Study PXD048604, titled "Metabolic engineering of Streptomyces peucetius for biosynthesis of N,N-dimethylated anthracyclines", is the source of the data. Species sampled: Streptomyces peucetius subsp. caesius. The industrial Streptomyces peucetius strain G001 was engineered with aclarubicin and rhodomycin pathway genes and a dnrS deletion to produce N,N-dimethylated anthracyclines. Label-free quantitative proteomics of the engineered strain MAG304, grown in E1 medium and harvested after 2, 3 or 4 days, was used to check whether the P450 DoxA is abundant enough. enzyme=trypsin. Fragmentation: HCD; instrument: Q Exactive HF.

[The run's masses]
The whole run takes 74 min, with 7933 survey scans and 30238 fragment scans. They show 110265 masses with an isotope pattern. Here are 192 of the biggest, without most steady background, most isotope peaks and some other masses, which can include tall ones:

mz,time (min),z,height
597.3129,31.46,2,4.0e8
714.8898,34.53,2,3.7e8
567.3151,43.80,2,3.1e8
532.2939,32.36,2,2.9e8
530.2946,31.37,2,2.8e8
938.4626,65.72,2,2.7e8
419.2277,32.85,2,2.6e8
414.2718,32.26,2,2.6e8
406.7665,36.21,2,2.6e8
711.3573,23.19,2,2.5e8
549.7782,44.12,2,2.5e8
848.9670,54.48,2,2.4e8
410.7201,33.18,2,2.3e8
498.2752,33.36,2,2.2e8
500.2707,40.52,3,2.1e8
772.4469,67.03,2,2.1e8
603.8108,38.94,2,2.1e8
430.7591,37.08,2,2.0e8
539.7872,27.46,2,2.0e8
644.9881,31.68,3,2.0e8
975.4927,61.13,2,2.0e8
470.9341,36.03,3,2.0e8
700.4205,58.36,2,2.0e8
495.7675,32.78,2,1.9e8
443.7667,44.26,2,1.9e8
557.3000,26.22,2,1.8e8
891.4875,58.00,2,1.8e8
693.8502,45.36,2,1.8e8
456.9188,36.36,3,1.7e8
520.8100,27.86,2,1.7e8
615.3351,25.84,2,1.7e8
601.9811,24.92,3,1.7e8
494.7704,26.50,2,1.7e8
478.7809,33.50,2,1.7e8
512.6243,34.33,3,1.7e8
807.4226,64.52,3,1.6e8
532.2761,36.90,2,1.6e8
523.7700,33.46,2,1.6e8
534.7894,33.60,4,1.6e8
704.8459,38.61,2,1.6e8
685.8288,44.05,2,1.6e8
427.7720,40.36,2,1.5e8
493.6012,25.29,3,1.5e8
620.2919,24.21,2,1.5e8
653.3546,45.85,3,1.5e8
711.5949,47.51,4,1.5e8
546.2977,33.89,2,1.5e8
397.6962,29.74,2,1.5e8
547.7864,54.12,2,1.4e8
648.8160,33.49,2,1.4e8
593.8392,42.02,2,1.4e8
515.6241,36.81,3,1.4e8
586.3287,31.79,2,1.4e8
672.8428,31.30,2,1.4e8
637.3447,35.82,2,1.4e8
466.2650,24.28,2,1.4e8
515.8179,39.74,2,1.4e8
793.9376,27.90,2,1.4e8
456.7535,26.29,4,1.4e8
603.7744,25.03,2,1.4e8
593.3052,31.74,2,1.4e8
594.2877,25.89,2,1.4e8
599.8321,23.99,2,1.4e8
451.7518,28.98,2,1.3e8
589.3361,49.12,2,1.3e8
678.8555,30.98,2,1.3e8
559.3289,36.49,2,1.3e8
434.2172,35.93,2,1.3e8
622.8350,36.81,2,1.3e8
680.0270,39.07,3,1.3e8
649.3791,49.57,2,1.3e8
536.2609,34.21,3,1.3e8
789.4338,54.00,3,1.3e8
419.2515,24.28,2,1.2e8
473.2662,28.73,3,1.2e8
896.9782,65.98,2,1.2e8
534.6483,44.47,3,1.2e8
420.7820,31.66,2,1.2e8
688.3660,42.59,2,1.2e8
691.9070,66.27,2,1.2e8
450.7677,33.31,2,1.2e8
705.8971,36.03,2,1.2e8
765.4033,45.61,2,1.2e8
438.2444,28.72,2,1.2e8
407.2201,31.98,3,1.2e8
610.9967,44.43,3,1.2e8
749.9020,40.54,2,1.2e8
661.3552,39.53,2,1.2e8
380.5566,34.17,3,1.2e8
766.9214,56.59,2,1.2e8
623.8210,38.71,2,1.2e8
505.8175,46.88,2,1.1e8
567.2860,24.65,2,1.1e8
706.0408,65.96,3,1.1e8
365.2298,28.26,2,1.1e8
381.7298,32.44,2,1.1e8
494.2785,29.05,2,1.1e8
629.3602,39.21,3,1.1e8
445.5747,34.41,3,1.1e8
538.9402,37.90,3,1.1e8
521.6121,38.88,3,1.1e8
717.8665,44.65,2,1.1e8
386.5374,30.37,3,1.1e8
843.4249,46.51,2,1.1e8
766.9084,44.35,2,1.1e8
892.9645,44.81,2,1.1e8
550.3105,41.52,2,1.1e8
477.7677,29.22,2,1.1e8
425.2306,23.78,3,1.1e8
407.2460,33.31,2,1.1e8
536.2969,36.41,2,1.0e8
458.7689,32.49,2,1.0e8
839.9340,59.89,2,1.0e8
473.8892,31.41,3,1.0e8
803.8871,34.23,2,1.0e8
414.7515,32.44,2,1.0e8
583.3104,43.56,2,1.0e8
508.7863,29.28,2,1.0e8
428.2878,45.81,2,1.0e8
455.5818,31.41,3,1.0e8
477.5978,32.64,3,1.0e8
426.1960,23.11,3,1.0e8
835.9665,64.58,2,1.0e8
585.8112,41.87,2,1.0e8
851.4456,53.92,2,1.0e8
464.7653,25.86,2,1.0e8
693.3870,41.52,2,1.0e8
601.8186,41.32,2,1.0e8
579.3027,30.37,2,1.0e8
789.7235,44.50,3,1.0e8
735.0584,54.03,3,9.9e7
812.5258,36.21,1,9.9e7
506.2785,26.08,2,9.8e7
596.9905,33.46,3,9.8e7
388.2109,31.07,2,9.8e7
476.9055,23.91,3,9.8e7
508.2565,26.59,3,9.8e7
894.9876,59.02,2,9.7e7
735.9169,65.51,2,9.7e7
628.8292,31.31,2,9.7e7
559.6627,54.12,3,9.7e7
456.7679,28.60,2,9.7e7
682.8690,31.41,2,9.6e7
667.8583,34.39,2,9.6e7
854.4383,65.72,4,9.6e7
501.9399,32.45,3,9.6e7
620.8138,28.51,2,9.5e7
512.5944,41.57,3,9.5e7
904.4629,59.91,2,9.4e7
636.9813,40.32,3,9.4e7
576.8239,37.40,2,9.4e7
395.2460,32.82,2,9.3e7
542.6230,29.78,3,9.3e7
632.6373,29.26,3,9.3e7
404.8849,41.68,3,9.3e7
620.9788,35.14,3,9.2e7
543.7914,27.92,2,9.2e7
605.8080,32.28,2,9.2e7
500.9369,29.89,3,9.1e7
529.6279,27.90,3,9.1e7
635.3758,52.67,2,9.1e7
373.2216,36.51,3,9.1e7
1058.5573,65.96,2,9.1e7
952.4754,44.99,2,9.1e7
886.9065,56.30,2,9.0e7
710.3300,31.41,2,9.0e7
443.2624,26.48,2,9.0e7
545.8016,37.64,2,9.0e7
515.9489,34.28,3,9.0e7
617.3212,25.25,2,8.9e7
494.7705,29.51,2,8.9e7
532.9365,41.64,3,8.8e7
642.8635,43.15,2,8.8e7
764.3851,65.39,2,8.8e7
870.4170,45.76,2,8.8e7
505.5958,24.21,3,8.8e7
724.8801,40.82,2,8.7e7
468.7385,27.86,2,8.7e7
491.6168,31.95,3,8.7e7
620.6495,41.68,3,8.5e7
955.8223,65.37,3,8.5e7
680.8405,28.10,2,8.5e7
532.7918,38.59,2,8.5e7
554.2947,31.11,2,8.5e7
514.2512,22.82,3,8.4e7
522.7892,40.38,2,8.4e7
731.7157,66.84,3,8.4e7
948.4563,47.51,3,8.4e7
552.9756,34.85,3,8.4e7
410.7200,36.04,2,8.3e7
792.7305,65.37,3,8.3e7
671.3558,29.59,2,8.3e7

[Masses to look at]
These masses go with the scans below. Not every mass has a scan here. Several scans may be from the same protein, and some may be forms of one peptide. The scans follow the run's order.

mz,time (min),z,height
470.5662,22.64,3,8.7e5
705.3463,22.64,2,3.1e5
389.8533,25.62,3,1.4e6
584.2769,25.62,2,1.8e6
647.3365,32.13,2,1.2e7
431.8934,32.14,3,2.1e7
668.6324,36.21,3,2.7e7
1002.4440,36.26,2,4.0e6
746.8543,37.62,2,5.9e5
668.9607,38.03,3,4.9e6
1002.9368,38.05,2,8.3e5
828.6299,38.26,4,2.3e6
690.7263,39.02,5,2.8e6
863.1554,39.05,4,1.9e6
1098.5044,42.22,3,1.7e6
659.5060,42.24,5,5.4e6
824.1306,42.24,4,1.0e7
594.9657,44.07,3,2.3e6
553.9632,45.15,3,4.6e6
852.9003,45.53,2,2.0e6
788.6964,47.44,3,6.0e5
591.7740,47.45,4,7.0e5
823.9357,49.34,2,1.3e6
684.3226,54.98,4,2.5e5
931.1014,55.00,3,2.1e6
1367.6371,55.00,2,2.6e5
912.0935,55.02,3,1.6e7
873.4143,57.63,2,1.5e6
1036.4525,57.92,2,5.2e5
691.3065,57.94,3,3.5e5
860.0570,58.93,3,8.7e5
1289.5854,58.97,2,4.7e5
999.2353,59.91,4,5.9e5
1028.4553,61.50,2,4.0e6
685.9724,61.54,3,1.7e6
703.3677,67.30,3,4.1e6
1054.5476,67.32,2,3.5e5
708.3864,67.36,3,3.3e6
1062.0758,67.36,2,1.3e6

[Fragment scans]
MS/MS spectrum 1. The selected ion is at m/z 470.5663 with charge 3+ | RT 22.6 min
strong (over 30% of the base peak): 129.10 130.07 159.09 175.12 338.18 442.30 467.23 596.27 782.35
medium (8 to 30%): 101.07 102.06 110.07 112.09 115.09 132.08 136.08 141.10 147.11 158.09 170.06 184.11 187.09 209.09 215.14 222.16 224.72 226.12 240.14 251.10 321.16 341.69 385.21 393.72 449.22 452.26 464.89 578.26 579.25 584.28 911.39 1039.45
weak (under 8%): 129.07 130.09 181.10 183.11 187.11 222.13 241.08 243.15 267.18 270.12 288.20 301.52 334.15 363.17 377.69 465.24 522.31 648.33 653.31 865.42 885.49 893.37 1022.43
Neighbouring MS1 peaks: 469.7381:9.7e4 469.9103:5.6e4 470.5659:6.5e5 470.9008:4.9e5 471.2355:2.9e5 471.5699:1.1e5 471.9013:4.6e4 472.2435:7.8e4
Peak identities: 175.12 [y1 +R], 338.18 [y2 +Y], 467.23 [y3 +E], 596.27 [y4 +E], 782.35 [y5 +W], 911.39 [y6 +E], 1039.45 [y7 +Q], 584.28 [y8^2 +K], 648.33 [y9^2 +K], 243.15 [b2 +NK], 158.09 [y1-NH3], 321.16 [y2-NH3], 449.22 [y3-H2O], 578.26 [y4-H2O], 1022.43 [y7-NH3], 226.12 [b2-NH3], 464.89 [precursor-NH3^3], 101.07 [immonium Q], 102.06 [immonium E], 112.09 [immonium R-NH3], 136.08 [immonium Y], 159.09 [immonium W]
Top hit: NKKQEWEEYR - confident
From: Glutamine synthetase family protein (OGH68_09860, A0ABY6I7N5)

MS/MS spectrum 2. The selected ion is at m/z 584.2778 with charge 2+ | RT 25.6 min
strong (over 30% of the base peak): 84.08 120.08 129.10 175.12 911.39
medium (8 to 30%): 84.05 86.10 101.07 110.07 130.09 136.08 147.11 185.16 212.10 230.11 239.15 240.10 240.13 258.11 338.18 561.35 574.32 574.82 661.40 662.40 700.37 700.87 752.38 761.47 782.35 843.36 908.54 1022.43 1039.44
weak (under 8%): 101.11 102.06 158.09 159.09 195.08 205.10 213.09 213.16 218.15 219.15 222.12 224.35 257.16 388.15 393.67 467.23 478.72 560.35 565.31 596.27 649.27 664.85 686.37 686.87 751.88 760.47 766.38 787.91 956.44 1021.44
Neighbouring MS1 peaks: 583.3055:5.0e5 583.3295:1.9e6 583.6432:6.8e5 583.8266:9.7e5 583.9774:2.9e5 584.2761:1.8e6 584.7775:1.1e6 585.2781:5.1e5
Against scan 1, this peptide measures about 242.14 Da lighter. Recurring here: that scan's y1, y2, y3, y4, y5, y6 and y7.
Peak identities: 175.12 [y1 +R], 338.18 [y2 +Y], 467.23 [y3 +E], 596.27 [y4 +E], 782.35 [y5 +W], 911.39 [y6 +E], 1039.44 [y7 +Q], 257.16 [b2 +KQ], 158.09 [y1-NH3], 1021.44 [y7-H2O], 1022.43 [y7-NH3], 239.15 [b2-H2O], 240.13 [b2-NH3], 101.11 [a1], 84.05 [immonium E-H2O], 84.08 [immonium K-NH3], 101.07 [immonium Q], 102.06 [immonium E], 136.08 [immonium Y], 159.09 [immonium W]
Top hit: KQEWEEYR - confident
From: Glutamine synthetase family protein (OGH68_09860, A0ABY6I7N5)

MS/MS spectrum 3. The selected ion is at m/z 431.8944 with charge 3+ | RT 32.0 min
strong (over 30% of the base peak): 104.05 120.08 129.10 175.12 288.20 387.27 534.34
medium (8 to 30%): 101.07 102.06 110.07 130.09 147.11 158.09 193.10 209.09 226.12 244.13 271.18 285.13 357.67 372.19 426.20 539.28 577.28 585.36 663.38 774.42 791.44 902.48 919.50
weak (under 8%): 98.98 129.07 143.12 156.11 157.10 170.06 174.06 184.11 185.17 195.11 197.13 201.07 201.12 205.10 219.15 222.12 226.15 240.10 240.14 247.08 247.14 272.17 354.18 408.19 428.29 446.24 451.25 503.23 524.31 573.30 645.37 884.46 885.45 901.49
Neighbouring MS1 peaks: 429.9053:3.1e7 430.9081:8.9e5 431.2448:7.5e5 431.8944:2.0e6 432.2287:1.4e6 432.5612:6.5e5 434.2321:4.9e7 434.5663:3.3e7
Peak identities: 175.12 [y1 +R], 288.20 [y2 +L], 387.27 [y3 +V], 534.34 [y4 +F], 663.38 [y5 +E], 791.44 [y6 +Q], 919.50 [y7 +Q], 524.31 [y8^2 +K], 247.08 [b2 +MD], 503.23 [b4 +KQ], 158.09 [y1-NH3], 271.18 [y2-NH3], 645.37 [y5-H2O], 774.42 [y6-NH3], 901.49 [y7-H2O], 902.48 [y7-NH3], 451.25 [y7-H2O^2], 573.30 [y9-NH3^2], 219.15 [int(FV-CO)], 244.13 [int(DK)], 247.14 [int(FV)], 372.19 [int(DKQ)], 101.07 [immonium Q], 102.06 [immonium E], 104.05 [immonium M], 120.08 [immonium F]
Top hit: MDKQQEFVLR - confident
From: Glutamine synthetase family protein (OGH68_09860, A0ABY6I7N5)

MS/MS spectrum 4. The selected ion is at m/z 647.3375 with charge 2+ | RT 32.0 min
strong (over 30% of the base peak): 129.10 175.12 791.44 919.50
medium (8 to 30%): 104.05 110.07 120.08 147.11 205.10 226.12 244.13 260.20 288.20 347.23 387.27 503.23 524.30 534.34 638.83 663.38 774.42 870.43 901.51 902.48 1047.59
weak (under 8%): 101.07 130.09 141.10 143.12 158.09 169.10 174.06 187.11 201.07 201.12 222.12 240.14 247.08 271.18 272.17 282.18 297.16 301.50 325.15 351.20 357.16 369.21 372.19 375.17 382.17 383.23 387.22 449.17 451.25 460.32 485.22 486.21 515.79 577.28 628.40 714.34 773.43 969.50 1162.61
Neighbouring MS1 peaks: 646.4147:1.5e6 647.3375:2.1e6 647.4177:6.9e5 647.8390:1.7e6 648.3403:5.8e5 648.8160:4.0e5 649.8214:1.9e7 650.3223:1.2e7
Same neutral mass as scan 3, at another charge and at about the same time. The peaks in common include that scan's y1, y2, y3, y4, y5, y6, y7 and y8^2.
Peak identities: 175.12 [y1 +R], 288.20 [y2 +L], 387.27 [y3 +V], 534.34 [y4 +F], 663.38 [y5 +E], 791.44 [y6 +Q], 919.50 [y7 +Q], 1047.59 [y8 +K], 524.30 [y8^2], 1162.61 [y9 +D], 247.08 [b2 +MD], 375.17 [b3 +K], 503.23 [b4 +Q], 158.09 [y1-NH3], 271.18 [y2-NH3], 773.43 [y6-H2O], 774.42 [y6-NH3], 387.22 [y6-H2O^2], 902.48 [y7-NH3], 451.25 [y7-H2O^2], 515.79 [y8-NH3^2], 357.16 [b3-H2O], 485.22 [b4-H2O], 486.21 [b4-NH3], 638.83 [precursor-NH3^2], 244.13 [int(DK)], 372.19 [int(DKQ)], 101.07 [immonium Q], 104.05 [immonium M], 120.08 [immonium F]
Top hit: MDKQQEFVLR - confident
From: Glutamine synthetase family protein (OGH68_09860, A0ABY6I7N5)

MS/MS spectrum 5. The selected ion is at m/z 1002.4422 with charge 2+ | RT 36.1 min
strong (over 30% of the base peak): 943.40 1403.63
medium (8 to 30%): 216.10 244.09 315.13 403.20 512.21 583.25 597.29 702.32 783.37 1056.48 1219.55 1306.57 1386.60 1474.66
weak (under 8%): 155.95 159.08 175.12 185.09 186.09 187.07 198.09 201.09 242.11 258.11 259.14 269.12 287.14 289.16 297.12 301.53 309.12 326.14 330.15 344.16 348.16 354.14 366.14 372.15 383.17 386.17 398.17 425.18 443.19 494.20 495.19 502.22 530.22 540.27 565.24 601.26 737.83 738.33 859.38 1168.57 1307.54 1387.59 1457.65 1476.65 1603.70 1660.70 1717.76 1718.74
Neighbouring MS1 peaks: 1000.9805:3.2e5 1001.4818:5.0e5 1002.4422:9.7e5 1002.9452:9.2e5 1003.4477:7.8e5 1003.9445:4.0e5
Peak identities: 175.12 [y1 +R], 289.16 [y2 +N], 403.20 [y3 +N], 540.27 [y4 +H], 597.29 [y5 +G], 783.37 [y6 +W], 943.40 [y7 +C(+57.02)], 1056.48 [y8 +I], 1219.55 [y9 +Y], 1306.57 [y10 +S], 1403.63 [y11 +P], 702.32 [y11^2], 1474.66 [y12 +A], 737.83 [y12^2], 1603.70 [y13 +E], 1717.76 [y15 +GG], 859.38 [y15^2], 159.08 [b2 +SA], 216.10 [b3 +G], 287.14 [b4 +A], 344.16 [b5 +G], 530.22 [b7 +GE], 601.26 [b8 +A], 386.17 [y3-NH3], 1386.60 [y11-NH3], 1457.65 [y12-NH3], 198.09 [b3-H2O], 269.12 [b4-H2O], 326.14 [b5-H2O], 383.17 [b6-H2O], 512.21 [b7-H2O], 583.25 [b8-H2O], 259.14 [a4], 502.22 [a7], 185.09 [int(PS)], 186.09 [int(GAG)], 187.07 [int(GE)], 201.09 [int(EA)], 244.09 [int(GGE)], 258.11 [int(GEA)], 315.13 [int(AGGE)], 330.15 [int(PSY-H2O)], 348.16 [int(PSY)], 738.33 [y12^2 iso1]
Top hit: SAGAGGEAPSYIC(+57.02)WGHNNR - confident
From: Glutamine synthetase family protein (OGH68_09860, A0ABY6I7N5)

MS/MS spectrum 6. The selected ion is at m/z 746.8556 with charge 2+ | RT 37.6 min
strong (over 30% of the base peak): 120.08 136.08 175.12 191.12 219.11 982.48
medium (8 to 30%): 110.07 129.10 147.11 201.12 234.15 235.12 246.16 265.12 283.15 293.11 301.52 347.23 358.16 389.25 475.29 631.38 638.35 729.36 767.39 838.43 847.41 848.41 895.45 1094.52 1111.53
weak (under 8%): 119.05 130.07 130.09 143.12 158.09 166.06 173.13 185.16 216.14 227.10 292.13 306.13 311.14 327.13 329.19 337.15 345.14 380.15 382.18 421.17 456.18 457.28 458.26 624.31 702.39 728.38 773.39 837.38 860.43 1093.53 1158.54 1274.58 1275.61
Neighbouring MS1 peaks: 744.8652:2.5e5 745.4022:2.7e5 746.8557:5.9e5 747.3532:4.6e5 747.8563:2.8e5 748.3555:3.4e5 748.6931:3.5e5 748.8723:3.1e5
Peak identities: 147.11 [y1 +K], 234.15 [y2 +S], 347.23 [y3 +L], 475.29 [y4 +Q], 638.35 [y5 +Y], 767.39 [y6 +E], 838.43 [y7 +A], 895.45 [y8 +G], 982.48 [y9 +S], 1111.53 [y10 +E], 1274.58 [y11 +Y], 219.11 [b2 +AF], 382.18 [b3 +Y], 129.10 [y1-H2O], 130.09 [y1-NH3], 216.14 [y2-H2O], 457.28 [y4-H2O], 458.26 [y4-NH3], 1093.53 [y10-H2O], 191.12 [a2], 173.13 [int(LS-CO)], 201.12 [int(LS)], 265.12 [int(YE-CO)], 283.15 [int(FY-CO)], 292.13 [int(YQ)], 293.11 [int(YE)], 311.14 [int(FY)], 345.14 [int(ESGA)], 380.15 [int(YES)], 421.17 [int(EYQ)], 120.08 [immonium F], 136.08 [immonium Y]
Top hit: AFYESGAEYQLSK - confident
From: Glutamine synthetase family protein (OGH68_09860, A0ABY6I7N5)

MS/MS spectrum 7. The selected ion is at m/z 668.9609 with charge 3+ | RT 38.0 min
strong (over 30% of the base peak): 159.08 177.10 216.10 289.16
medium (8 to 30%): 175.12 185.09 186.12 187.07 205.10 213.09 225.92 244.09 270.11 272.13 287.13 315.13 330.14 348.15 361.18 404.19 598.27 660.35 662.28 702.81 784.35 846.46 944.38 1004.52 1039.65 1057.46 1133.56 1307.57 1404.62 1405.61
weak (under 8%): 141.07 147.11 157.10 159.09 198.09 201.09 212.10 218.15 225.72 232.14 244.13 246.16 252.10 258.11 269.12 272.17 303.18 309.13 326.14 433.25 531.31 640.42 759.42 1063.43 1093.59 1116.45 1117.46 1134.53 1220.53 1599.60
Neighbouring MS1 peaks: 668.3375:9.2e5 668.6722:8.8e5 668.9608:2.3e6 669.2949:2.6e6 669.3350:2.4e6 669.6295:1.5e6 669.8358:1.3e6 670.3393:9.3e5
Relative to scan 5, this peptide measures about 0.99 Da heavier. The peaks in common include that scan's b2, b3, b4, y1 and y2. Shifted by that mass: that scan's y3 to 404.19, y5 to 598.27, y6 to 784.35, y7 to 944.38, y8 to 1057.46.
Peak identities: 175.12 [y1 +R], 289.16 [y2 +N], 404.19 [y3 +N(+0.98)], 598.27 [y5 +GH], 784.35 [y6 +W], 944.38 [y7 +C(+57.02)], 1057.46 [y8 +I], 1220.53 [y9 +Y], 1307.57 [y10 +S], 1404.62 [y11 +P], 702.81 [y11^2], 159.08 [b2 +SA], 216.10 [b3 +G], 287.13 [b4 +A], 272.13 [y2-NH3], 141.07 [b2-H2O], 198.09 [b3-H2O], 269.12 [b4-H2O], 326.14 [b5-H2O], 157.10 [int(PS-CO)], 185.09 [int(PS)], 187.07 [int(GE)], 201.09 [int(EA)], 244.09 [int(GGE)], 258.11 [int(GEA)], 315.13 [int(AGGE)], 330.14 [int(PSY-H2O)], 348.15 [int(PSY)], 159.09 [immonium W], 1405.61 [y11 iso1]
Top hit: SAGAGGEAPSYIC(+57.02)WGHN(+0.98)NR - fairly confident
From: Glutamine synthetase family protein (OGH68_09860, A0ABY6I7N5)

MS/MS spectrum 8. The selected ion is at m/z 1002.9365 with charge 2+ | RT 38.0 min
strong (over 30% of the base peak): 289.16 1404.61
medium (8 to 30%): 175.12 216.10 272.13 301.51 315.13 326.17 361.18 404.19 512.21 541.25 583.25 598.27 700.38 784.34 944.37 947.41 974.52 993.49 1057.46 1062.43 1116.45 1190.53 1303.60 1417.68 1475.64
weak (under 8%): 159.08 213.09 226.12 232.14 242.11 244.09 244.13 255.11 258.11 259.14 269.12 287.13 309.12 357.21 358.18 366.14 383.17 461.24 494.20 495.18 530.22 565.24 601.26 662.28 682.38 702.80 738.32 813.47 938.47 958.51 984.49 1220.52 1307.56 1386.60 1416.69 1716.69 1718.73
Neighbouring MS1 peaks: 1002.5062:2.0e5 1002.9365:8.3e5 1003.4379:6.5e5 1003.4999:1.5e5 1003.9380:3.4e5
The same neutral mass as scan 7, in a different charge state and at about the same time. Shared peaks include that scan's y5, y6, y7, y8, y9, y10, y11 and y11^2.
Peak identities: 175.12 [y1 +R], 289.16 [y2 +N], 404.19 [y3 +N(+0.98)], 541.25 [y4 +H], 598.27 [y5 +G], 784.34 [y6 +W], 944.37 [y7 +C(+57.02)], 1057.46 [y8 +I], 1220.52 [y9 +Y], 1307.56 [y10 +S], 1404.61 [y11 +P], 702.80 [y11^2], 1475.64 [y12 +A], 738.32 [y12^2], 1718.73 [y15 +GGE], 159.08 [b2 +SA], 216.10 [b3 +G], 287.13 [b4 +A], 530.22 [b7 +GGE], 601.26 [b8 +A], 1716.69 [b17], 272.13 [y2-NH3], 1386.60 [y11-H2O], 269.12 [b4-H2O], 383.17 [b6-H2O], 512.21 [b7-H2O], 583.25 [b8-H2O], 259.14 [a4], 244.09 [int(GGE)], 258.11 [int(GEA)], 315.13 [int(AGGE)], 461.24 [int(PSYI)]
Top hit: SAGAGGEAPSYIC(+57.02)WGHN(+0.98)NR - confident
From: Glutamine synthetase family protein (OGH68_09860, A0ABY6I7N5)

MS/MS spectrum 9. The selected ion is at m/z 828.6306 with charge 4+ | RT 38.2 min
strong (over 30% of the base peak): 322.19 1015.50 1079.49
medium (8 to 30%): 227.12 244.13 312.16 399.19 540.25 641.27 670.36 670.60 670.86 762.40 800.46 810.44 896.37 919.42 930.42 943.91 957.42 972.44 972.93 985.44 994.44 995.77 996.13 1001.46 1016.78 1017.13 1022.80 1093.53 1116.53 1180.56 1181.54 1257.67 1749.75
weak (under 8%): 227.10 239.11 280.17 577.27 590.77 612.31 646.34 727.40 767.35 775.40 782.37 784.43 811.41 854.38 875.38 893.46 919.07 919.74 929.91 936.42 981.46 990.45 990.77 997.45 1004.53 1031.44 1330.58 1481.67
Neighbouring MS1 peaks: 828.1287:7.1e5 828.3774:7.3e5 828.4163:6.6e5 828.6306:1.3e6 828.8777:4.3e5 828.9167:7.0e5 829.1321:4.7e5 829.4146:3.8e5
Peak identities: 322.19 [y2 +FR], 641.27 [y5 +GM(+15.99)D], 854.38 [y7 +NV], 1079.49 [y9 +PQ], 540.25 [y9^2], 590.77 [y10^2 +T], 943.91 [y16^2], 919.07 [y25^3], 957.42 [y26^3 +D], 990.45 [y27^3 +V], 1022.80 [y28^3 +P], 767.35 [y28^4], 244.13 [b2 +DK], 577.27 [y5-CH4SO], 1015.50 [y9-CH4SO], 227.10 [b2-NH3], 930.42 [b18-H2O^2], 312.16 [int(PVD)], 612.31 [int(PVDGSR)]
Top hit: DKPVDGSRPTPADSSGYFDHTPQNVGM(+15.99)DFR isolated at M+2 - fairly confident
From: Glutamine synthetase family protein (OGH68_09860, A0ABY6I7N5)

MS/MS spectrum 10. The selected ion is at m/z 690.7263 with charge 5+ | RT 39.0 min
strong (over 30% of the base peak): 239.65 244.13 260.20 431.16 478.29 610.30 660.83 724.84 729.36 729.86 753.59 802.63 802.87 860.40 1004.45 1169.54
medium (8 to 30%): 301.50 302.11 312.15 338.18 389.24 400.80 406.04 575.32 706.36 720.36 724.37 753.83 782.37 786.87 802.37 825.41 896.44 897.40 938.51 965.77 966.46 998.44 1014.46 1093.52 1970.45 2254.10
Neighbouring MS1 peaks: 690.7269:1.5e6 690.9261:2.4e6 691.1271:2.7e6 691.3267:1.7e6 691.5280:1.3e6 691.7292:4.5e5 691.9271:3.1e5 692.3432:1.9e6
Peak identities: 478.29 [y3 +FRR], 239.65 [y3^2], 610.30 [y10^2], 660.83 [y11^2 +T], 729.36 [y12^2 +H], 786.87 [y13^2 +D], 860.40 [y14^2 +F], 965.77 [y26^3], 244.13 [b2 +DK], 706.36 [y5-H2O], 720.36 [y12-H2O^2], 312.15 [int(PVD)], 729.86 [y12^2 iso1]
Top hit: DKPVDGSRPTPADSSGYFDHTPQNVGMDFRR - fairly confident
From: Glutamine synthetase family protein (OGH68_09860, A0ABY6I7N5)

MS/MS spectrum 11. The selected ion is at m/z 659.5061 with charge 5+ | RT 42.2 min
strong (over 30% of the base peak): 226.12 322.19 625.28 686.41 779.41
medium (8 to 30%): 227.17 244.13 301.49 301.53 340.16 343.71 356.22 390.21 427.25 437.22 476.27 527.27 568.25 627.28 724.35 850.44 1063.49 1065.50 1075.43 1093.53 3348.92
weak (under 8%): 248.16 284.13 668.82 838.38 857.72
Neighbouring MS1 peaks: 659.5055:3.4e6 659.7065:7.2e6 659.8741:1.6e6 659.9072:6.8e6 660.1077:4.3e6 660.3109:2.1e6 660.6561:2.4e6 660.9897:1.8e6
Peak identities: 322.19 [y2 +FR], 437.22 [y3 +D], 568.25 [y4 +M], 625.28 [y5 +G], 724.35 [y6 +V], 838.38 [y7 +N], 1063.49 [y9 +PQ], 244.13 [b2 +DK], 527.27 [b10^2], 668.82 [b13^2 +PAD], 1065.50 [b20^2], 226.12 [b2-H2O], 284.13 [int(PAD)], 340.16 [int(PQN)]
Top hit: DKPVDGSRPTPADSSGYFDHTPQNVGMDFR - fairly confident
From: Glutamine synthetase family protein (OGH68_09860, A0ABY6I7N5)

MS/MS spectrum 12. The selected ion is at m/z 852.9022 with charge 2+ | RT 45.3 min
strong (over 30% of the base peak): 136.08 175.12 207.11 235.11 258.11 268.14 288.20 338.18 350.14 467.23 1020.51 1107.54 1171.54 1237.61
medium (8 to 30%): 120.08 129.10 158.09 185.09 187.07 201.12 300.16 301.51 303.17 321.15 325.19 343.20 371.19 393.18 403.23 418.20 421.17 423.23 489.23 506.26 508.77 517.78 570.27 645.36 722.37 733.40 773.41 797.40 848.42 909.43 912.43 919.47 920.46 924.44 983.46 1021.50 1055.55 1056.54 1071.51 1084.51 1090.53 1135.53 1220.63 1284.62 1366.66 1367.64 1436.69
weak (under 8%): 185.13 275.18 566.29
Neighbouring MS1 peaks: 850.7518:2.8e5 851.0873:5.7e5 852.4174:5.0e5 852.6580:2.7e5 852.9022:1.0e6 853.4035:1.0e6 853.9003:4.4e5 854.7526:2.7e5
Peak identities: 175.12 [y1 +R], 423.23 [y3 +TF], 570.27 [y4 +M(+15.99)], 797.40 [y6 +NI], 912.43 [y7 +D], 983.46 [y8 +A], 1084.51 [y9 +T], 1171.54 [y10 +S], 1284.62 [y11 +L], 235.11 [b2 +YA], 350.14 [b3 +D], 421.17 [b4 +A], 1135.53 [b11], 158.09 [y1-NH3], 733.40 [y6-CH4SO], 919.47 [y8-CH4SO], 1020.51 [y9-CH4SO], 1107.54 [y10-CH4SO], 1220.63 [y11-CH4SO], 207.11 [a2], 393.18 [a4], 258.11 [int(ADA)], 300.16 [int(DAL)], 371.19 [int(ADAL)], 120.08 [immonium F], 136.08 [immonium Y]
Top hit: YADALSTADNIM(+15.99)TFR - confident
From: Glutamine synthetase family protein (OGH68_09860, A0ABY6I7N5)

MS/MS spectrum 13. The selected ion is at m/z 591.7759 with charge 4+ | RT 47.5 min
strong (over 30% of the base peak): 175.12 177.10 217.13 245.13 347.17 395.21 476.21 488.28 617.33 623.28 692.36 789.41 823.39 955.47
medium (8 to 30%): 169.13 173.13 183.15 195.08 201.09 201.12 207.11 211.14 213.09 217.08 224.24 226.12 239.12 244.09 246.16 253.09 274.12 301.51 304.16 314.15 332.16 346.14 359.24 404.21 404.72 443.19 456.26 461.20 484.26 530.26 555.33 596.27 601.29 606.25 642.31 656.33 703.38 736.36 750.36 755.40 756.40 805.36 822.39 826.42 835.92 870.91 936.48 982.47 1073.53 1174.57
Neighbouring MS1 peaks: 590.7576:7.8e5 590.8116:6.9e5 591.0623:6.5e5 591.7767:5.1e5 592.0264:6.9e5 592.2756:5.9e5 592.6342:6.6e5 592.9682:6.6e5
Peak identities: 175.12 [y1 +R], 347.17 [y3 +GD], 476.21 [y4 +E], 623.28 [y5 +F], 736.36 [y6 +L], 823.39 [y7 +S], 936.48 [y8 +L], 1073.53 [y9 +H], 1174.57 [y10 +T], 656.33 [y11^2 +H], 750.36 [y13^2 +GM], 822.39 [y15^2 +GS], 870.91 [y16^2 +P], 245.13 [b2 +PF], 332.16 [b3 +S], 461.20 [b4 +E], 314.15 [b3-H2O], 443.19 [b4-H2O], 606.25 [b5-H2O], 217.13 [a2], 304.16 [a3], 173.13 [int(LS-CO)], 201.12 [int(LS)], 217.08 [int(SE)], 239.12 [int(HT)]
Top hit: PFSEYPGSGMHTHLSLFEGDR - confident
From: Glutamine synthetase family protein (OGH68_09860, A0ABY6I7N5)

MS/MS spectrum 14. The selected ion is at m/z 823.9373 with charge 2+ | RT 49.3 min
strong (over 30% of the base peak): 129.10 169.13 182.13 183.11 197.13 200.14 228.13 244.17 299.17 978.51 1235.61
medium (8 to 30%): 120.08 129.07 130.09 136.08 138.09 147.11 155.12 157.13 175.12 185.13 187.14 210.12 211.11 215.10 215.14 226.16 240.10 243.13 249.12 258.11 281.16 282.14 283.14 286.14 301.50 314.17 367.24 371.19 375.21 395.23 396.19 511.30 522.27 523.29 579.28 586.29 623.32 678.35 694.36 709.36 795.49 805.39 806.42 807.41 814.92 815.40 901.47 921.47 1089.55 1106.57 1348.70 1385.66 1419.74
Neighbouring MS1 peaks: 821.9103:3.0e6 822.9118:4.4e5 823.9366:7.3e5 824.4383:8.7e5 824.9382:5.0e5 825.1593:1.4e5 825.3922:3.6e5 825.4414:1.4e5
Peak identities: 147.11 [y1 +K], 244.17 [y2 +P], 375.21 [y3 +M], 522.27 [y4 +F], 623.32 [y5 +T], 694.36 [y6 +A], 978.51 [y9 +GVQ], 1106.57 [y10 +Q], 1235.61 [y11 +E], 1348.70 [y12 +L], 1419.74 [y13 +A], 228.13 [b2 +QV], 299.17 [b3 +A], 129.10 [y1-H2O], 130.09 [y1-NH3], 226.16 [y2-H2O], 805.39 [y7-NH3], 1089.55 [y10-NH3], 210.12 [b2-H2O], 211.11 [b2-NH3], 281.16 [b3-H2O], 282.14 [b3-NH3], 395.23 [b4-NH3], 523.29 [b5-H2O], 709.36 [b7-NH3], 200.14 [a2], 814.92 [precursor-H2O^2], 157.13 [int(AL-CO)], 185.13 [int(AL)], 215.14 [int(LE-CO)], 240.10 [int(EQ-H2O)], 243.13 [int(LE)], 249.12 [int(TF)], 258.11 [int(EQ)], 314.17 [int(ALE)], 371.19 [int(LEQ)], 120.08 [immonium F]
Top hit: QVALEQGVQATFMPK - confident
From: Glutamine synthetase family protein (OGH68_09860, A0ABY6I7N5)

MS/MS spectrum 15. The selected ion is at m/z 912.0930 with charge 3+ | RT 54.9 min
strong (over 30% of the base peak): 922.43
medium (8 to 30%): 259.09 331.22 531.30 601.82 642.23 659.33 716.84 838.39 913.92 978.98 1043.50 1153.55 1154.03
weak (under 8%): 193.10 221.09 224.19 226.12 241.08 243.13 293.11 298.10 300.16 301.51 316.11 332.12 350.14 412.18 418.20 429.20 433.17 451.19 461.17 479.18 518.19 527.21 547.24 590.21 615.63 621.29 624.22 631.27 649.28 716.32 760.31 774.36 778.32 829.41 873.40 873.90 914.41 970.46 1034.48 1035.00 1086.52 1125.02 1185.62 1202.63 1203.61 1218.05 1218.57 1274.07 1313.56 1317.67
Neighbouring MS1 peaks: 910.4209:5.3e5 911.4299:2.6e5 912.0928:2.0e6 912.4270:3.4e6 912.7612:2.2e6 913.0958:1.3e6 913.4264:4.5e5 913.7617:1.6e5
Peak identities: 331.22 [y2 +RR], 531.30 [y4 +AE], 1202.63 [y10], 601.82 [y10^2], 1317.67 [y11 +D], 659.33 [y11^2], 716.84 [y12^2 +D], 774.36 [y13^2 +D], 838.39 [y15^2 +GA], 873.90 [y16^2 +A], 922.43 [y17^2 +P], 978.98 [y18^2 +L], 1043.50 [y19^2 +E], 1125.02 [y20^2 +Y], 1153.55 [y21^2 +G], 1218.05 [y22^2 +E], 300.16 [b3 +GIE], 429.20 [b4 +E], 649.28 [b6 +GY], 778.32 [b7 +E], 716.32 [y6-NH3], 829.41 [y7-NH3], 1086.52 [y9-NH3], 913.92 [y17-NH3^2], 1034.48 [y19-H2O^2], 1274.07 [y23-NH3^2], 631.27 [b6-H2O], 760.31 [b7-H2O], 873.40 [b8-H2O], 970.46 [b9-H2O], 621.29 [a6], 193.10 [int(GY-CO)], 221.09 [int(GY)], 226.12 [int(PAG)], 241.08 [int(EE-H2O)], 243.13 [int(IE)], 259.09 [int(EE)], 293.11 [int(YE)], 298.10 [int(EEG-H2O)], 316.11 [int(EEG)], 332.12 [int(EGY-H2O)], 350.14 [int(EGY)], 412.18 [int(PAGAD)], 479.18 [int(EEGY)], 527.21 [int(PAGADD)]
Top hit: GIEEGYELPAGADDDVWALSDAERR - confident
From: Glutamine synthetase family protein (OGH68_09860, A0ABY6I7N5)

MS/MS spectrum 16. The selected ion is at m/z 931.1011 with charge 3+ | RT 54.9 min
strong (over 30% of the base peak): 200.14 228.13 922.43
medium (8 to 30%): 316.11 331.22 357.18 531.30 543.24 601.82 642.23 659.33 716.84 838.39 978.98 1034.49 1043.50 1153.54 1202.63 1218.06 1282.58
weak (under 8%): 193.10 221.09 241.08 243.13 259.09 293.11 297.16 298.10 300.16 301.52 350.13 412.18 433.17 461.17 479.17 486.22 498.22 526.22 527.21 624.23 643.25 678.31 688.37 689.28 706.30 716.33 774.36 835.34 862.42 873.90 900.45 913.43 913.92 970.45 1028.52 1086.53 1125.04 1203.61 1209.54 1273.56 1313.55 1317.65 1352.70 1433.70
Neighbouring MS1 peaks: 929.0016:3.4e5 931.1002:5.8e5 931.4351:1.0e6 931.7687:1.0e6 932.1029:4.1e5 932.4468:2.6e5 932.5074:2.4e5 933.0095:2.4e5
Compared with scan 15, the neutral mass is about 57.02 Da heavier. The peaks in common include that scan's y15^2, y16^2, y17^2, y18^2, y19^2, y20^2, y21^2 and y22^2. Moved by the same mass: scan 15's b3 to 357.18, b4 to 486.22, b6 to 706.30, b7 to 835.34.
Peak identities: 331.22 [y2 +RR], 531.30 [y4 +AE], 1202.63 [y10], 601.82 [y10^2], 1317.65 [y11 +D], 659.33 [y11^2], 716.84 [y12^2 +D], 774.36 [y13^2 +D], 838.39 [y15^2 +GA], 873.90 [y16^2 +A], 922.43 [y17^2 +P], 978.98 [y18^2 +L], 1043.50 [y19^2 +E], 1125.04 [y20^2 +Y], 1153.54 [y21^2 +G], 1218.06 [y22^2 +E], 1282.58 [y23^2 +E], 228.13 [b2 +(+57.02)-GI], 357.18 [b3 +E], 486.22 [b4 +E], 543.24 [b5 +G], 706.30 [b6 +Y], 835.34 [b7 +E], 716.33 [y6-NH3], 900.45 [y8-NH3], 1086.53 [y9-NH3], 913.43 [y17-H2O^2], 913.92 [y17-NH3^2], 970.45 [y18-NH3^2], 1034.49 [y19-H2O^2], 1209.54 [y22-NH3^2], 1273.56 [y23-H2O^2], 200.14 [a2], 678.31 [a6], 193.10 [int(GY-CO)], 221.09 [int(GY)], 241.08 [int(EE-H2O)], 243.13 [int(IE)], 259.09 [int(EE)], 293.11 [int(YE)], 297.16 [int(PAGA)], 298.10 [int(EEG-H2O)], 316.11 [int(EEG)], 350.13 [int(EGY)], 412.18 [int(PAGAD)], 527.21 [int(PAGADD)]
Top hit: (+57.02)-GIEEGYELPAGADDDVWALSDAERR - leaning
From: Glutamine synthetase family protein (OGH68_09860, A0ABY6I7N5), if the peptide is right

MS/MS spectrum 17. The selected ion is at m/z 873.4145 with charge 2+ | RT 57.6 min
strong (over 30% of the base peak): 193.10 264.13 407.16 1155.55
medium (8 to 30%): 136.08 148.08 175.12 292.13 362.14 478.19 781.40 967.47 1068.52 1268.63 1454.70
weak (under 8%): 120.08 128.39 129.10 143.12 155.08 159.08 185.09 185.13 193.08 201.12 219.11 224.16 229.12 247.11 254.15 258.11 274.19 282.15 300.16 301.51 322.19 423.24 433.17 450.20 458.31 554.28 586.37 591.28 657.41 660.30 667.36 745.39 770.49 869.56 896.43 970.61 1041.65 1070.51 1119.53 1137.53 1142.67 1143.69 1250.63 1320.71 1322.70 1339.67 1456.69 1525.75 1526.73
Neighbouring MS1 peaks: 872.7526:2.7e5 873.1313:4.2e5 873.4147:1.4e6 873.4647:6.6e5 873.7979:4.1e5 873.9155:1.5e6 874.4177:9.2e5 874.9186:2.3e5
Peak identities: 175.12 [y1 +R], 322.19 [y2 +F], 423.24 [y3 +T], 554.28 [y4 +M], 667.36 [y5 +I], 781.40 [y6 +N], 896.43 [y7 +D], 967.47 [y8 +A], 1068.52 [y9 +T], 1155.55 [y10 +S], 1268.63 [y11 +L], 1339.67 [y12 +A], 1454.70 [y13 +D], 292.13 [b2 +(+57.02)-YA], 407.16 [b3 +D], 478.19 [b4 +A], 591.28 [b5 +L], 1137.53 [y10-H2O], 1250.63 [y11-H2O], 660.30 [b6-H2O], 193.10 [a1], 264.13 [a2], 450.20 [a4], 185.13 [int(AL)], 201.12 [int(LS)], 258.11 [int(ADA)], 300.16 [int(DAL)], 120.08 [immonium F], 136.08 [immonium Y]
Top hit: (+57.02)-YADALSTADNIMTFR - leaning
From: Glutamine synthetase family protein (OGH68_09860, A0ABY6I7N5), if the peptide is right

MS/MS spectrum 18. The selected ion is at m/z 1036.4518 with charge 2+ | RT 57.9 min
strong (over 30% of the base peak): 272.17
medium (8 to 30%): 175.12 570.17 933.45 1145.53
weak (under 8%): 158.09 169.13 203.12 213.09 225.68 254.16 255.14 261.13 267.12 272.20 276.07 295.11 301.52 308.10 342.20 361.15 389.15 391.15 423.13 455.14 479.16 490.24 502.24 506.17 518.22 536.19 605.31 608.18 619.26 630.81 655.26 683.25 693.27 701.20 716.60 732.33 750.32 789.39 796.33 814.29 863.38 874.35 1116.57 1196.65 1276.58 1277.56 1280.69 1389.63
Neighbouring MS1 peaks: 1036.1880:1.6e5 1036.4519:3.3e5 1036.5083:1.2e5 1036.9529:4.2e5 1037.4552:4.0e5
Peak identities: 175.12 [y1 +R], 272.17 [y2 +P], 605.31 [y5 +FAD], 789.39 [y7 +PS], 933.45 [y9 +GS], 1145.53 [y11 +PD], 1276.58 [y12 +M], 1389.63 [y13 +L], 295.11 [b2 +M(+15.99)F], 455.14 [b3 +C(+57.02)], 570.17 [b4 +D], 683.25 [b5 +I], 796.33 [b6 +L], 158.09 [y1-NH3], 254.16 [y2-H2O], 255.14 [y2-NH3], 391.15 [b3-CH4SO], 506.17 [b4-CH4SO], 619.26 [b5-CH4SO], 732.33 [b6-CH4SO], 863.38 [b7-CH4SO], 267.12 [a2], 655.26 [a5], 213.09 [int(PD)], 276.07 [int(C(+57.02)D)], 308.10 [int(FC(+57.02))], 342.20 [int(DIL)], 389.15 [int(C(+57.02)DI)], 502.24 [int(C(+57.02)DIL)], 518.22 [int(PSFAD)]
Top hit: M(+15.99)FC(+57.02)DILMPDGSPSFADPR - confident
From: Glutamine synthetase family protein (OGH68_09860, A0ABY6I7N5)

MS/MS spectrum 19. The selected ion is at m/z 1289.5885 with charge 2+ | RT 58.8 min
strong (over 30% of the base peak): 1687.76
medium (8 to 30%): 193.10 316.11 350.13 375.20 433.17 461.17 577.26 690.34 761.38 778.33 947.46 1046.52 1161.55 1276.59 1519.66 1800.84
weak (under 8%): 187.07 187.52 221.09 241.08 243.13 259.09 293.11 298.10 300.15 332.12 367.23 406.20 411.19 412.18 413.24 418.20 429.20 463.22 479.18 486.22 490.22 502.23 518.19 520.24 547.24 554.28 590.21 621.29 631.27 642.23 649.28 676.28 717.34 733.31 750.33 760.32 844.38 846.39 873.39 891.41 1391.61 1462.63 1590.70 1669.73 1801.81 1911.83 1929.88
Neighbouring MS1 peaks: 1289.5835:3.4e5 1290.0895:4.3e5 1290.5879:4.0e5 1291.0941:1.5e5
Relative to scan 15, the neutral mass is about 156.09 Da lighter. Recurring here: scan 15's b3, b4, b6 and b7. Moved by the same mass, divided by the ion's charge: that scan's y4 to 375.20 (y3 here), y10 to 1046.52 (y9 here), y11 to 1161.55 (y10 here), y17^2 to 844.38 (y16^2 here).
Peak identities: 375.20 [y3 +AER], 490.22 [y4 +D], 577.26 [y5 +S], 690.34 [y6 +L], 761.38 [y7 +A], 947.46 [y8 +W], 1046.52 [y9 +V], 1161.55 [y10 +D], 1276.59 [y11 +D], 1391.61 [y12 +D], 1462.63 [y13 +A], 1519.66 [y14 +G], 1590.70 [y15 +A], 1687.76 [y16 +P], 844.38 [y16^2], 1800.84 [y17 +L], 1929.88 [y18 +E], 300.15 [b3 +GIE], 429.20 [b4 +E], 486.22 [b5 +G], 649.28 [b6 +Y], 778.33 [b7 +E], 891.41 [b8 +L], 1669.73 [y16-H2O], 411.19 [b4-H2O], 631.27 [b6-H2O], 760.32 [b7-H2O], 873.39 [b8-H2O], 621.29 [a6], 750.33 [a7], 187.07 [int(EG)], 193.10 [int(GY-CO)], 221.09 [int(GY)], 241.08 [int(EE-H2O)], 243.13 [int(IE)], 259.09 [int(EE)], 293.11 [int(YE)], 298.10 [int(EEG-H2O)], 316.11 [int(EEG)], 332.12 [int(EGY-H2O)], 350.13 [int(EGY)], 406.20 [int(YEL)], 412.18 [int(PAGAD)], 463.22 [int(GYEL)], 479.18 [int(EEGY)]
Top hit: GIEEGYELPAGADDDVWALSDAER - confident
From: Glutamine synthetase family protein (OGH68_09860, A0ABY6I7N5)

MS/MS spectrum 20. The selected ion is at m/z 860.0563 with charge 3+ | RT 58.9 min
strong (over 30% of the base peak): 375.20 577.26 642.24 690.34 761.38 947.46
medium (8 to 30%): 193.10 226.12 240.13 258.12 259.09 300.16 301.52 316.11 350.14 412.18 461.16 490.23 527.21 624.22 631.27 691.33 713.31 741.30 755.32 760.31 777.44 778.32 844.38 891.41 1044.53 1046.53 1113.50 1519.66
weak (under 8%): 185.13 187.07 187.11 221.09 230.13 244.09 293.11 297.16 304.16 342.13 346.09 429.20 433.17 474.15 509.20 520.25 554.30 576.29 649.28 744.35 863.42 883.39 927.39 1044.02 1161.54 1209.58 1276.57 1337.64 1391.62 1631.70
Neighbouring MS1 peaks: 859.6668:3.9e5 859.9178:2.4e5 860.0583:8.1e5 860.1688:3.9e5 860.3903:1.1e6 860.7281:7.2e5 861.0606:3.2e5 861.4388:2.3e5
The same neutral mass as scan 19, at another charge and at about the same time. Recurring here: scan 19's y7, y8, y9, y10, y11, y12, y14 and y16^2.
Peak identities: 304.16 [y2 +ER], 375.20 [y3 +A], 490.23 [y4 +D], 577.26 [y5 +S], 690.34 [y6 +L], 761.38 [y7 +A], 947.46 [y8 +W], 1046.53 [y9 +V], 1161.54 [y10 +D], 1276.57 [y11 +D], 1391.62 [y12 +D], 1519.66 [y14 +GA], 844.38 [y16^2 +PA], 300.16 [b3 +GIE], 429.20 [b4 +E], 649.28 [b6 +GY], 778.32 [b7 +E], 891.41 [b8 +L], 1631.70 [b16], 744.35 [y7-NH3], 631.27 [b6-H2O], 760.31 [b7-H2O], 863.42 [a8], 185.13 [int(AL)], 187.07 [int(EG)], 193.10 [int(GY-CO)], 221.09 [int(GY)], 226.12 [int(PAG)], 230.13 [int(WA-CO)], 244.09 [int(GAD)], 258.12 [int(WA)], 259.09 [int(EE)], 293.11 [int(YE)], 297.16 [int(PAGA)], 316.11 [int(EEG)], 346.09 [int(DDD)], 350.14 [int(EGY)], 412.18 [int(PAGAD)], 527.21 [int(PAGADD)]
Top hit: GIEEGYELPAGADDDVWALSDAER - confident
From: Glutamine synthetase family protein (OGH68_09860, A0ABY6I7N5)

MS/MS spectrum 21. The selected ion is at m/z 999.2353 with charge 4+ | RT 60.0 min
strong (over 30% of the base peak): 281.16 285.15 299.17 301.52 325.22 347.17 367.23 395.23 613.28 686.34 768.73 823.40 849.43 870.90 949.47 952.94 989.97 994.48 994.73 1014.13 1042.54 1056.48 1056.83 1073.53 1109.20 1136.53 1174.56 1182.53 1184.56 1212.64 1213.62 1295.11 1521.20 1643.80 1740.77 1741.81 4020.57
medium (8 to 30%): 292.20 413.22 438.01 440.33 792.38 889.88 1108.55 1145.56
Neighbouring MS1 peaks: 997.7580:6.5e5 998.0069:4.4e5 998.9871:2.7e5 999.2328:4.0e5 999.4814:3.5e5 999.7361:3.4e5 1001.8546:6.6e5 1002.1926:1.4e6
Peak identities: 347.17 [y3 +GDR], 823.40 [y7], 1073.53 [y9 +HL], 870.90 [y16^2], 1182.53 [y21^2], 1295.11 [y23^2 +PK], 1056.48 [y28^3], 299.17 [b3 +QVA], 281.16 [b3-H2O], 395.23 [b4-NH3], 1108.55 [b11-NH3], 994.48 [precursor-NH3^4], 285.15 [int(QGV)], 994.73 [precursor-NH3^4 iso1]
Top hit: QVALEQGVQATFMPKPFSEYPGSGMHTHLSLFEGDR isolated at M+2 - tentative
From: Glutamine synthetase family protein (OGH68_09860, A0ABY6I7N5), if the peptide is right

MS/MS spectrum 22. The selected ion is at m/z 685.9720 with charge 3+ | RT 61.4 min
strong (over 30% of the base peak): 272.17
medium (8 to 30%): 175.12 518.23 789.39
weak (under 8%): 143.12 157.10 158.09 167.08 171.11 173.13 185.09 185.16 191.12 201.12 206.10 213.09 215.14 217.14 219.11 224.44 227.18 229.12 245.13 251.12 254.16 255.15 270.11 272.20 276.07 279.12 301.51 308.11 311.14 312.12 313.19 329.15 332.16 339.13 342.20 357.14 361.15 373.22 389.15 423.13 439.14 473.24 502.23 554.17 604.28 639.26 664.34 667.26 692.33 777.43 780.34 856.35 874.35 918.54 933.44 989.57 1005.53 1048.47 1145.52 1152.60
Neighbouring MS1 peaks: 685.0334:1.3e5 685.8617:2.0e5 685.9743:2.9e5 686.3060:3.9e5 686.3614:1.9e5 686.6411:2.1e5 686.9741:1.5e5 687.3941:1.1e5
Against scan 18, this peptide measures about 15.99 Da lighter. Shared peaks include that scan's y1, y2, y7, y9 and y11. Moved by the same mass: scan 18's b2 to 279.12, b3 to 439.14, b4 to 554.17, b5 to 667.26, b6 to 780.34.
Peak identities: 175.12 [y1 +R], 272.17 [y2 +P], 692.33 [y6], 789.39 [y7 +P], 933.44 [y9 +GS], 1048.47 [y10 +D], 1145.52 [y11 +P], 279.12 [b2 +MF], 439.14 [b3 +C(+57.02)], 554.17 [b4 +D], 667.26 [b5 +I], 780.34 [b6 +L], 158.09 [y1-NH3], 254.16 [y2-H2O], 255.15 [y2-NH3], 251.12 [a2], 639.26 [a5], 157.10 [int(SP-CO)], 167.08 [int(SP-H2O)], 185.09 [int(SP)], 191.12 [int(FA-CO)], 201.12 [int(DI-CO)], 213.09 [int(PD)], 217.14 [int(LM-CO)], 219.11 [int(FA)], 227.18 [int(IL)], 229.12 [int(DI)], 245.13 [int(LM)], 270.11 [int(PDG)], 276.07 [int(C(+57.02)D)], 308.11 [int(FC(+57.02))], 329.15 [int(GSPS)], 332.16 [int(PSF)], 342.20 [int(DIL)], 357.14 [int(PDGS)], 389.15 [int(C(+57.02)DI)], 423.13 [int(FC(+57.02)D)], 473.24 [int(DILM)], 502.23 [int(C(+57.02)DIL)], 518.23 [int(PSFAD)]
Top hit: MFC(+57.02)DILMPDGSPSFADPR - confident
From: Glutamine synthetase family protein (OGH68_09860, A0ABY6I7N5)

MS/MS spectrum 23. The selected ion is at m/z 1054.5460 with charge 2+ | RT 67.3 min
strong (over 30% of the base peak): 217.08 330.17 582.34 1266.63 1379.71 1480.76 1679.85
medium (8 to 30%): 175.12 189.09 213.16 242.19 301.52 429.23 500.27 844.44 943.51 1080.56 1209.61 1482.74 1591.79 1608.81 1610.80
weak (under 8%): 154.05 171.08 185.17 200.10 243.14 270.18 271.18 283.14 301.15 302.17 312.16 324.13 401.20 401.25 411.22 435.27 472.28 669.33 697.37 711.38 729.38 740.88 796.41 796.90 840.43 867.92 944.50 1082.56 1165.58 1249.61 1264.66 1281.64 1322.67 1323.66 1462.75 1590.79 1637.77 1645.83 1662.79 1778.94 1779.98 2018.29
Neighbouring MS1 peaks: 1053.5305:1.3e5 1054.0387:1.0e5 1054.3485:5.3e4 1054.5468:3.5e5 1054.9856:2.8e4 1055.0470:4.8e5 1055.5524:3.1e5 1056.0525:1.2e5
Peak identities: 175.12 [y1 +R], 435.27 [y3 +FL], 582.34 [y4 +F], 697.37 [y5 +D], 844.44 [y6 +F], 943.51 [y7 +V], 1080.56 [y8 +H], 1209.61 [y9 +E], 1266.63 [y10 +G], 1379.71 [y11 +L], 1480.76 [y12 +T], 740.88 [y12^2], 1608.81 [y13 +Q], 1679.85 [y14 +A], 840.43 [y14^2], 1778.94 [y15 +V], 217.08 [b2 +SE], 330.17 [b3 +L], 429.23 [b4 +V], 500.27 [b5 +A], 729.38 [b7 +QT], 1165.58 [b11], 1264.66 [b12 +V], 271.18 [y2-NH3], 1249.61 [y10-NH3], 1462.75 [y12-H2O], 1590.79 [y13-H2O], 1591.79 [y13-NH3], 796.41 [y13-NH3^2], 312.16 [b3-H2O], 411.22 [b4-H2O], 711.38 [b7-H2O], 189.09 [a2], 302.17 [a3], 472.28 [a5], 185.17 [int(LV-CO)], 200.10 [int(AQ)], 213.16 [int(LV)], 243.14 [int(EL)], 283.14 [int(AQT-H2O)], 301.15 [int(AQT)], 324.13 [int(GEH)]
Top hit: SELVAQTLGEHVFDFFLR - confident
From: Glutamine synthetase family protein (OGH68_09860, A0ABY6I7N5)

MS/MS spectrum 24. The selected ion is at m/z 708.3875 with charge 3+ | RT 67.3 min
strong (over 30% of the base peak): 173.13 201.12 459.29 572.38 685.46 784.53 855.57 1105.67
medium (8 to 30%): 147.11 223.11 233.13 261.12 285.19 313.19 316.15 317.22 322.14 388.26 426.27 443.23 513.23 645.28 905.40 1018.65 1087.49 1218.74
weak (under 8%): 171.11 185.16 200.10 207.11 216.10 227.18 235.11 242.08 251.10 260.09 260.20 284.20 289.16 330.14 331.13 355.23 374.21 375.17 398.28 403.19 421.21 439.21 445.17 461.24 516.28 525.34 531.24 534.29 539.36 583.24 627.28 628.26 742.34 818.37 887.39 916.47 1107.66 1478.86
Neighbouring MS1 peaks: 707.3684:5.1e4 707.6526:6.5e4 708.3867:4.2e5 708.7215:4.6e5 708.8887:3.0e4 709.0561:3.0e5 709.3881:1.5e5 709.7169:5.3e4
Peak identities: 147.11 [y1 +K], 260.20 [y2 +L], 317.22 [y3 +G], 388.26 [y4 +A], 459.29 [y5 +A], 572.38 [y6 +L], 685.46 [y7 +L], 784.53 [y8 +V], 855.57 [y9 +A], 1218.74 [y12 +LSY], 1478.86 [y14 +PY], 201.12 [b2 +SL], 316.15 [b3 +D], 531.24 [b6 +SGA], 645.28 [b7 +N], 742.34 [b8 +P], 905.40 [b9 +Y], 513.23 [b6-H2O], 627.28 [b7-H2O], 628.26 [b7-NH3], 887.39 [b9-H2O], 173.13 [a2], 171.11 [int(AV)], 200.10 [int(AAG)], 207.11 [int(YA-CO)], 216.10 [int(SGA)], 223.11 [int(SY-CO)], 227.18 [int(LL)], 233.13 [int(PY-CO)], 235.11 [int(YA)], 242.08 [int(DSG-H2O)], 251.10 [int(SY)], 260.09 [int(DSG)], 261.12 [int(PY)], 284.20 [int(AVL)], 313.19 [int(LAAG)], 322.14 [int(SYA)], 330.14 [int(SGAN)], 331.13 [int(DSGA)], 374.21 [int(PYL)], 375.17 [int(NPY)], 421.21 [int(SYAV)], 461.24 [int(PYLS)]
Top hit: SLDSGANPYLSYAVLLAAGLK - confident
From: Glutamine synthetase family protein (OGH68_09860, A0ABY6I7N5)

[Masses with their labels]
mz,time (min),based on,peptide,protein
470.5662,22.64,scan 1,NKKQEWEEYR,Glutamine synthetase family protein (A0ABY6I7N5)
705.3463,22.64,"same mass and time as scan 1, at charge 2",NKKQEWEEYR,Glutamine synthetase family protein (A0ABY6I7N5)
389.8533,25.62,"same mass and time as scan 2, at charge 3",KQEWEEYR,Glutamine synthetase family protein (A0ABY6I7N5)
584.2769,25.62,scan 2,KQEWEEYR,Glutamine synthetase family protein (A0ABY6I7N5)
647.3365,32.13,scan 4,MDKQQEFVLR,Glutamine synthetase family protein (A0ABY6I7N5)
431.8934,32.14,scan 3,MDKQQEFVLR,Glutamine synthetase family protein (A0ABY6I7N5)
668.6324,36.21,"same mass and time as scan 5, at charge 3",SAGAGGEAPSYIC(+57.02)WGHNNR,Glutamine synthetase family protein (A0ABY6I7N5)
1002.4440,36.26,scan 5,SAGAGGEAPSYIC(+57.02)WGHNNR,Glutamine synthetase family protein (A0ABY6I7N5)
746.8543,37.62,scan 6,AFYESGAEYQLSK,Glutamine synthetase family protein (A0ABY6I7N5)
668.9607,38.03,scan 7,SAGAGGEAPSYIC(+57.02)WGHN(+0.98)NR,Glutamine synthetase family protein (A0ABY6I7N5)
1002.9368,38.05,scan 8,SAGAGGEAPSYIC(+57.02)WGHN(+0.98)NR,Glutamine synthetase family protein (A0ABY6I7N5)
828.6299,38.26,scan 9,DKPVDGSRPTPADSSGYFDHTPQNVGM(+15.99)DFR isolated at M+2,Glutamine synthetase family protein (A0ABY6I7N5)
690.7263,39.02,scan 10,DKPVDGSRPTPADSSGYFDHTPQNVGMDFRR,Glutamine synthetase family protein (A0ABY6I7N5)
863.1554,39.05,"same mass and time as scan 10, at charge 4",DKPVDGSRPTPADSSGYFDHTPQNVGMDFRR,Glutamine synthetase family protein (A0ABY6I7N5)
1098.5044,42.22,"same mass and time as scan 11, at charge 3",DKPVDGSRPTPADSSGYFDHTPQNVGMDFR,Glutamine synthetase family protein (A0ABY6I7N5)
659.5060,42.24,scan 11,DKPVDGSRPTPADSSGYFDHTPQNVGMDFR,Glutamine synthetase family protein (A0ABY6I7N5)
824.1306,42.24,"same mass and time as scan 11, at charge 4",DKPVDGSRPTPADSSGYFDHTPQNVGMDFR,Glutamine synthetase family protein (A0ABY6I7N5)
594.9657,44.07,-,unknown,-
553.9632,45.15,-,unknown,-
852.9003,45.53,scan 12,YADALSTADNIM(+15.99)TFR,Glutamine synthetase family protein (A0ABY6I7N5)
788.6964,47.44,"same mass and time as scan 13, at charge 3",PFSEYPGSGMHTHLSLFEGDR,Glutamine synthetase family protein (A0ABY6I7N5)
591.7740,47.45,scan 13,PFSEYPGSGMHTHLSLFEGDR,Glutamine synthetase family protein (A0ABY6I7N5)
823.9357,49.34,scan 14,QVALEQGVQATFMPK,Glutamine synthetase family protein (A0ABY6I7N5)
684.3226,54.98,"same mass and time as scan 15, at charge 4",GIEEGYELPAGADDDVWALSDAERR,Glutamine synthetase family protein (A0ABY6I7N5)
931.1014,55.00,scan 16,(+57.02)-GIEEGYELPAGADDDVWALSDAERR (uncertain),"Glutamine synthetase family protein (A0ABY6I7N5), if the peptide is right"
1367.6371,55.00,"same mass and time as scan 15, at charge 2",GIEEGYELPAGADDDVWALSDAERR,Glutamine synthetase family protein (A0ABY6I7N5)
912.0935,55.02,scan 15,GIEEGYELPAGADDDVWALSDAERR,Glutamine synthetase family protein (A0ABY6I7N5)
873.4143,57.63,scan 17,(+57.02)-YADALSTADNIMTFR (uncertain),"Glutamine synthetase family protein (A0ABY6I7N5), if the peptide is right"
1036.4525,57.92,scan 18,M(+15.99)FC(+57.02)DILMPDGSPSFADPR,Glutamine synthetase family protein (A0ABY6I7N5)
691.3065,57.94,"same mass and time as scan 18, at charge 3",M(+15.99)FC(+57.02)DILMPDGSPSFADPR,Glutamine synthetase family protein (A0ABY6I7N5)
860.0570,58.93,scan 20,GIEEGYELPAGADDDVWALSDAER,Glutamine synthetase family protein (A0ABY6I7N5)
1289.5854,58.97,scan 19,GIEEGYELPAGADDDVWALSDAER,Glutamine synthetase family protein (A0ABY6I7N5)
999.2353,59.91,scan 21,QVALEQGVQATFMPKPFSEYPGSGMHTHLSLFEGDR isolated at M+2 (uncertain),"Glutamine synthetase family protein (A0ABY6I7N5), if the peptide is right"
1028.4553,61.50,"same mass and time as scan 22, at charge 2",MFC(+57.02)DILMPDGSPSFADPR,Glutamine synthetase family protein (A0ABY6I7N5)
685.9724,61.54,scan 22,MFC(+57.02)DILMPDGSPSFADPR,Glutamine synthetase family protein (A0ABY6I7N5)
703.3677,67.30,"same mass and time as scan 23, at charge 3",SELVAQTLGEHVFDFFLR,Glutamine synthetase family protein (A0ABY6I7N5)
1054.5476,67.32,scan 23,SELVAQTLGEHVFDFFLR,Glutamine synthetase family protein (A0ABY6I7N5)
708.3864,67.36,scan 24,SLDSGANPYLSYAVLLAAGLK,Glutamine synthetase family protein (A0ABY6I7N5)
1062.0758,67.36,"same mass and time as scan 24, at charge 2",SLDSGANPYLSYAVLLAAGLK,Glutamine synthetase family protein (A0ABY6I7N5)

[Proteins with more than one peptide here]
- Scans 1, 2, 3, 4, 5, 6, 7, 8, 9, 10, 11, 12, 13, 14, 15, 18, 19, 20, 22, 23 and 24: 15 peptides of Glutamine synthetase family protein (OGH68_09860, A0ABY6I7N5). These scans cover residues 1-10, 91-108, 138-168, 199-213, 218-253, 255-267, 304-322, 345-390 and 411-438 of its 453 residues. Scans 16, 17 and 21 may belong here too.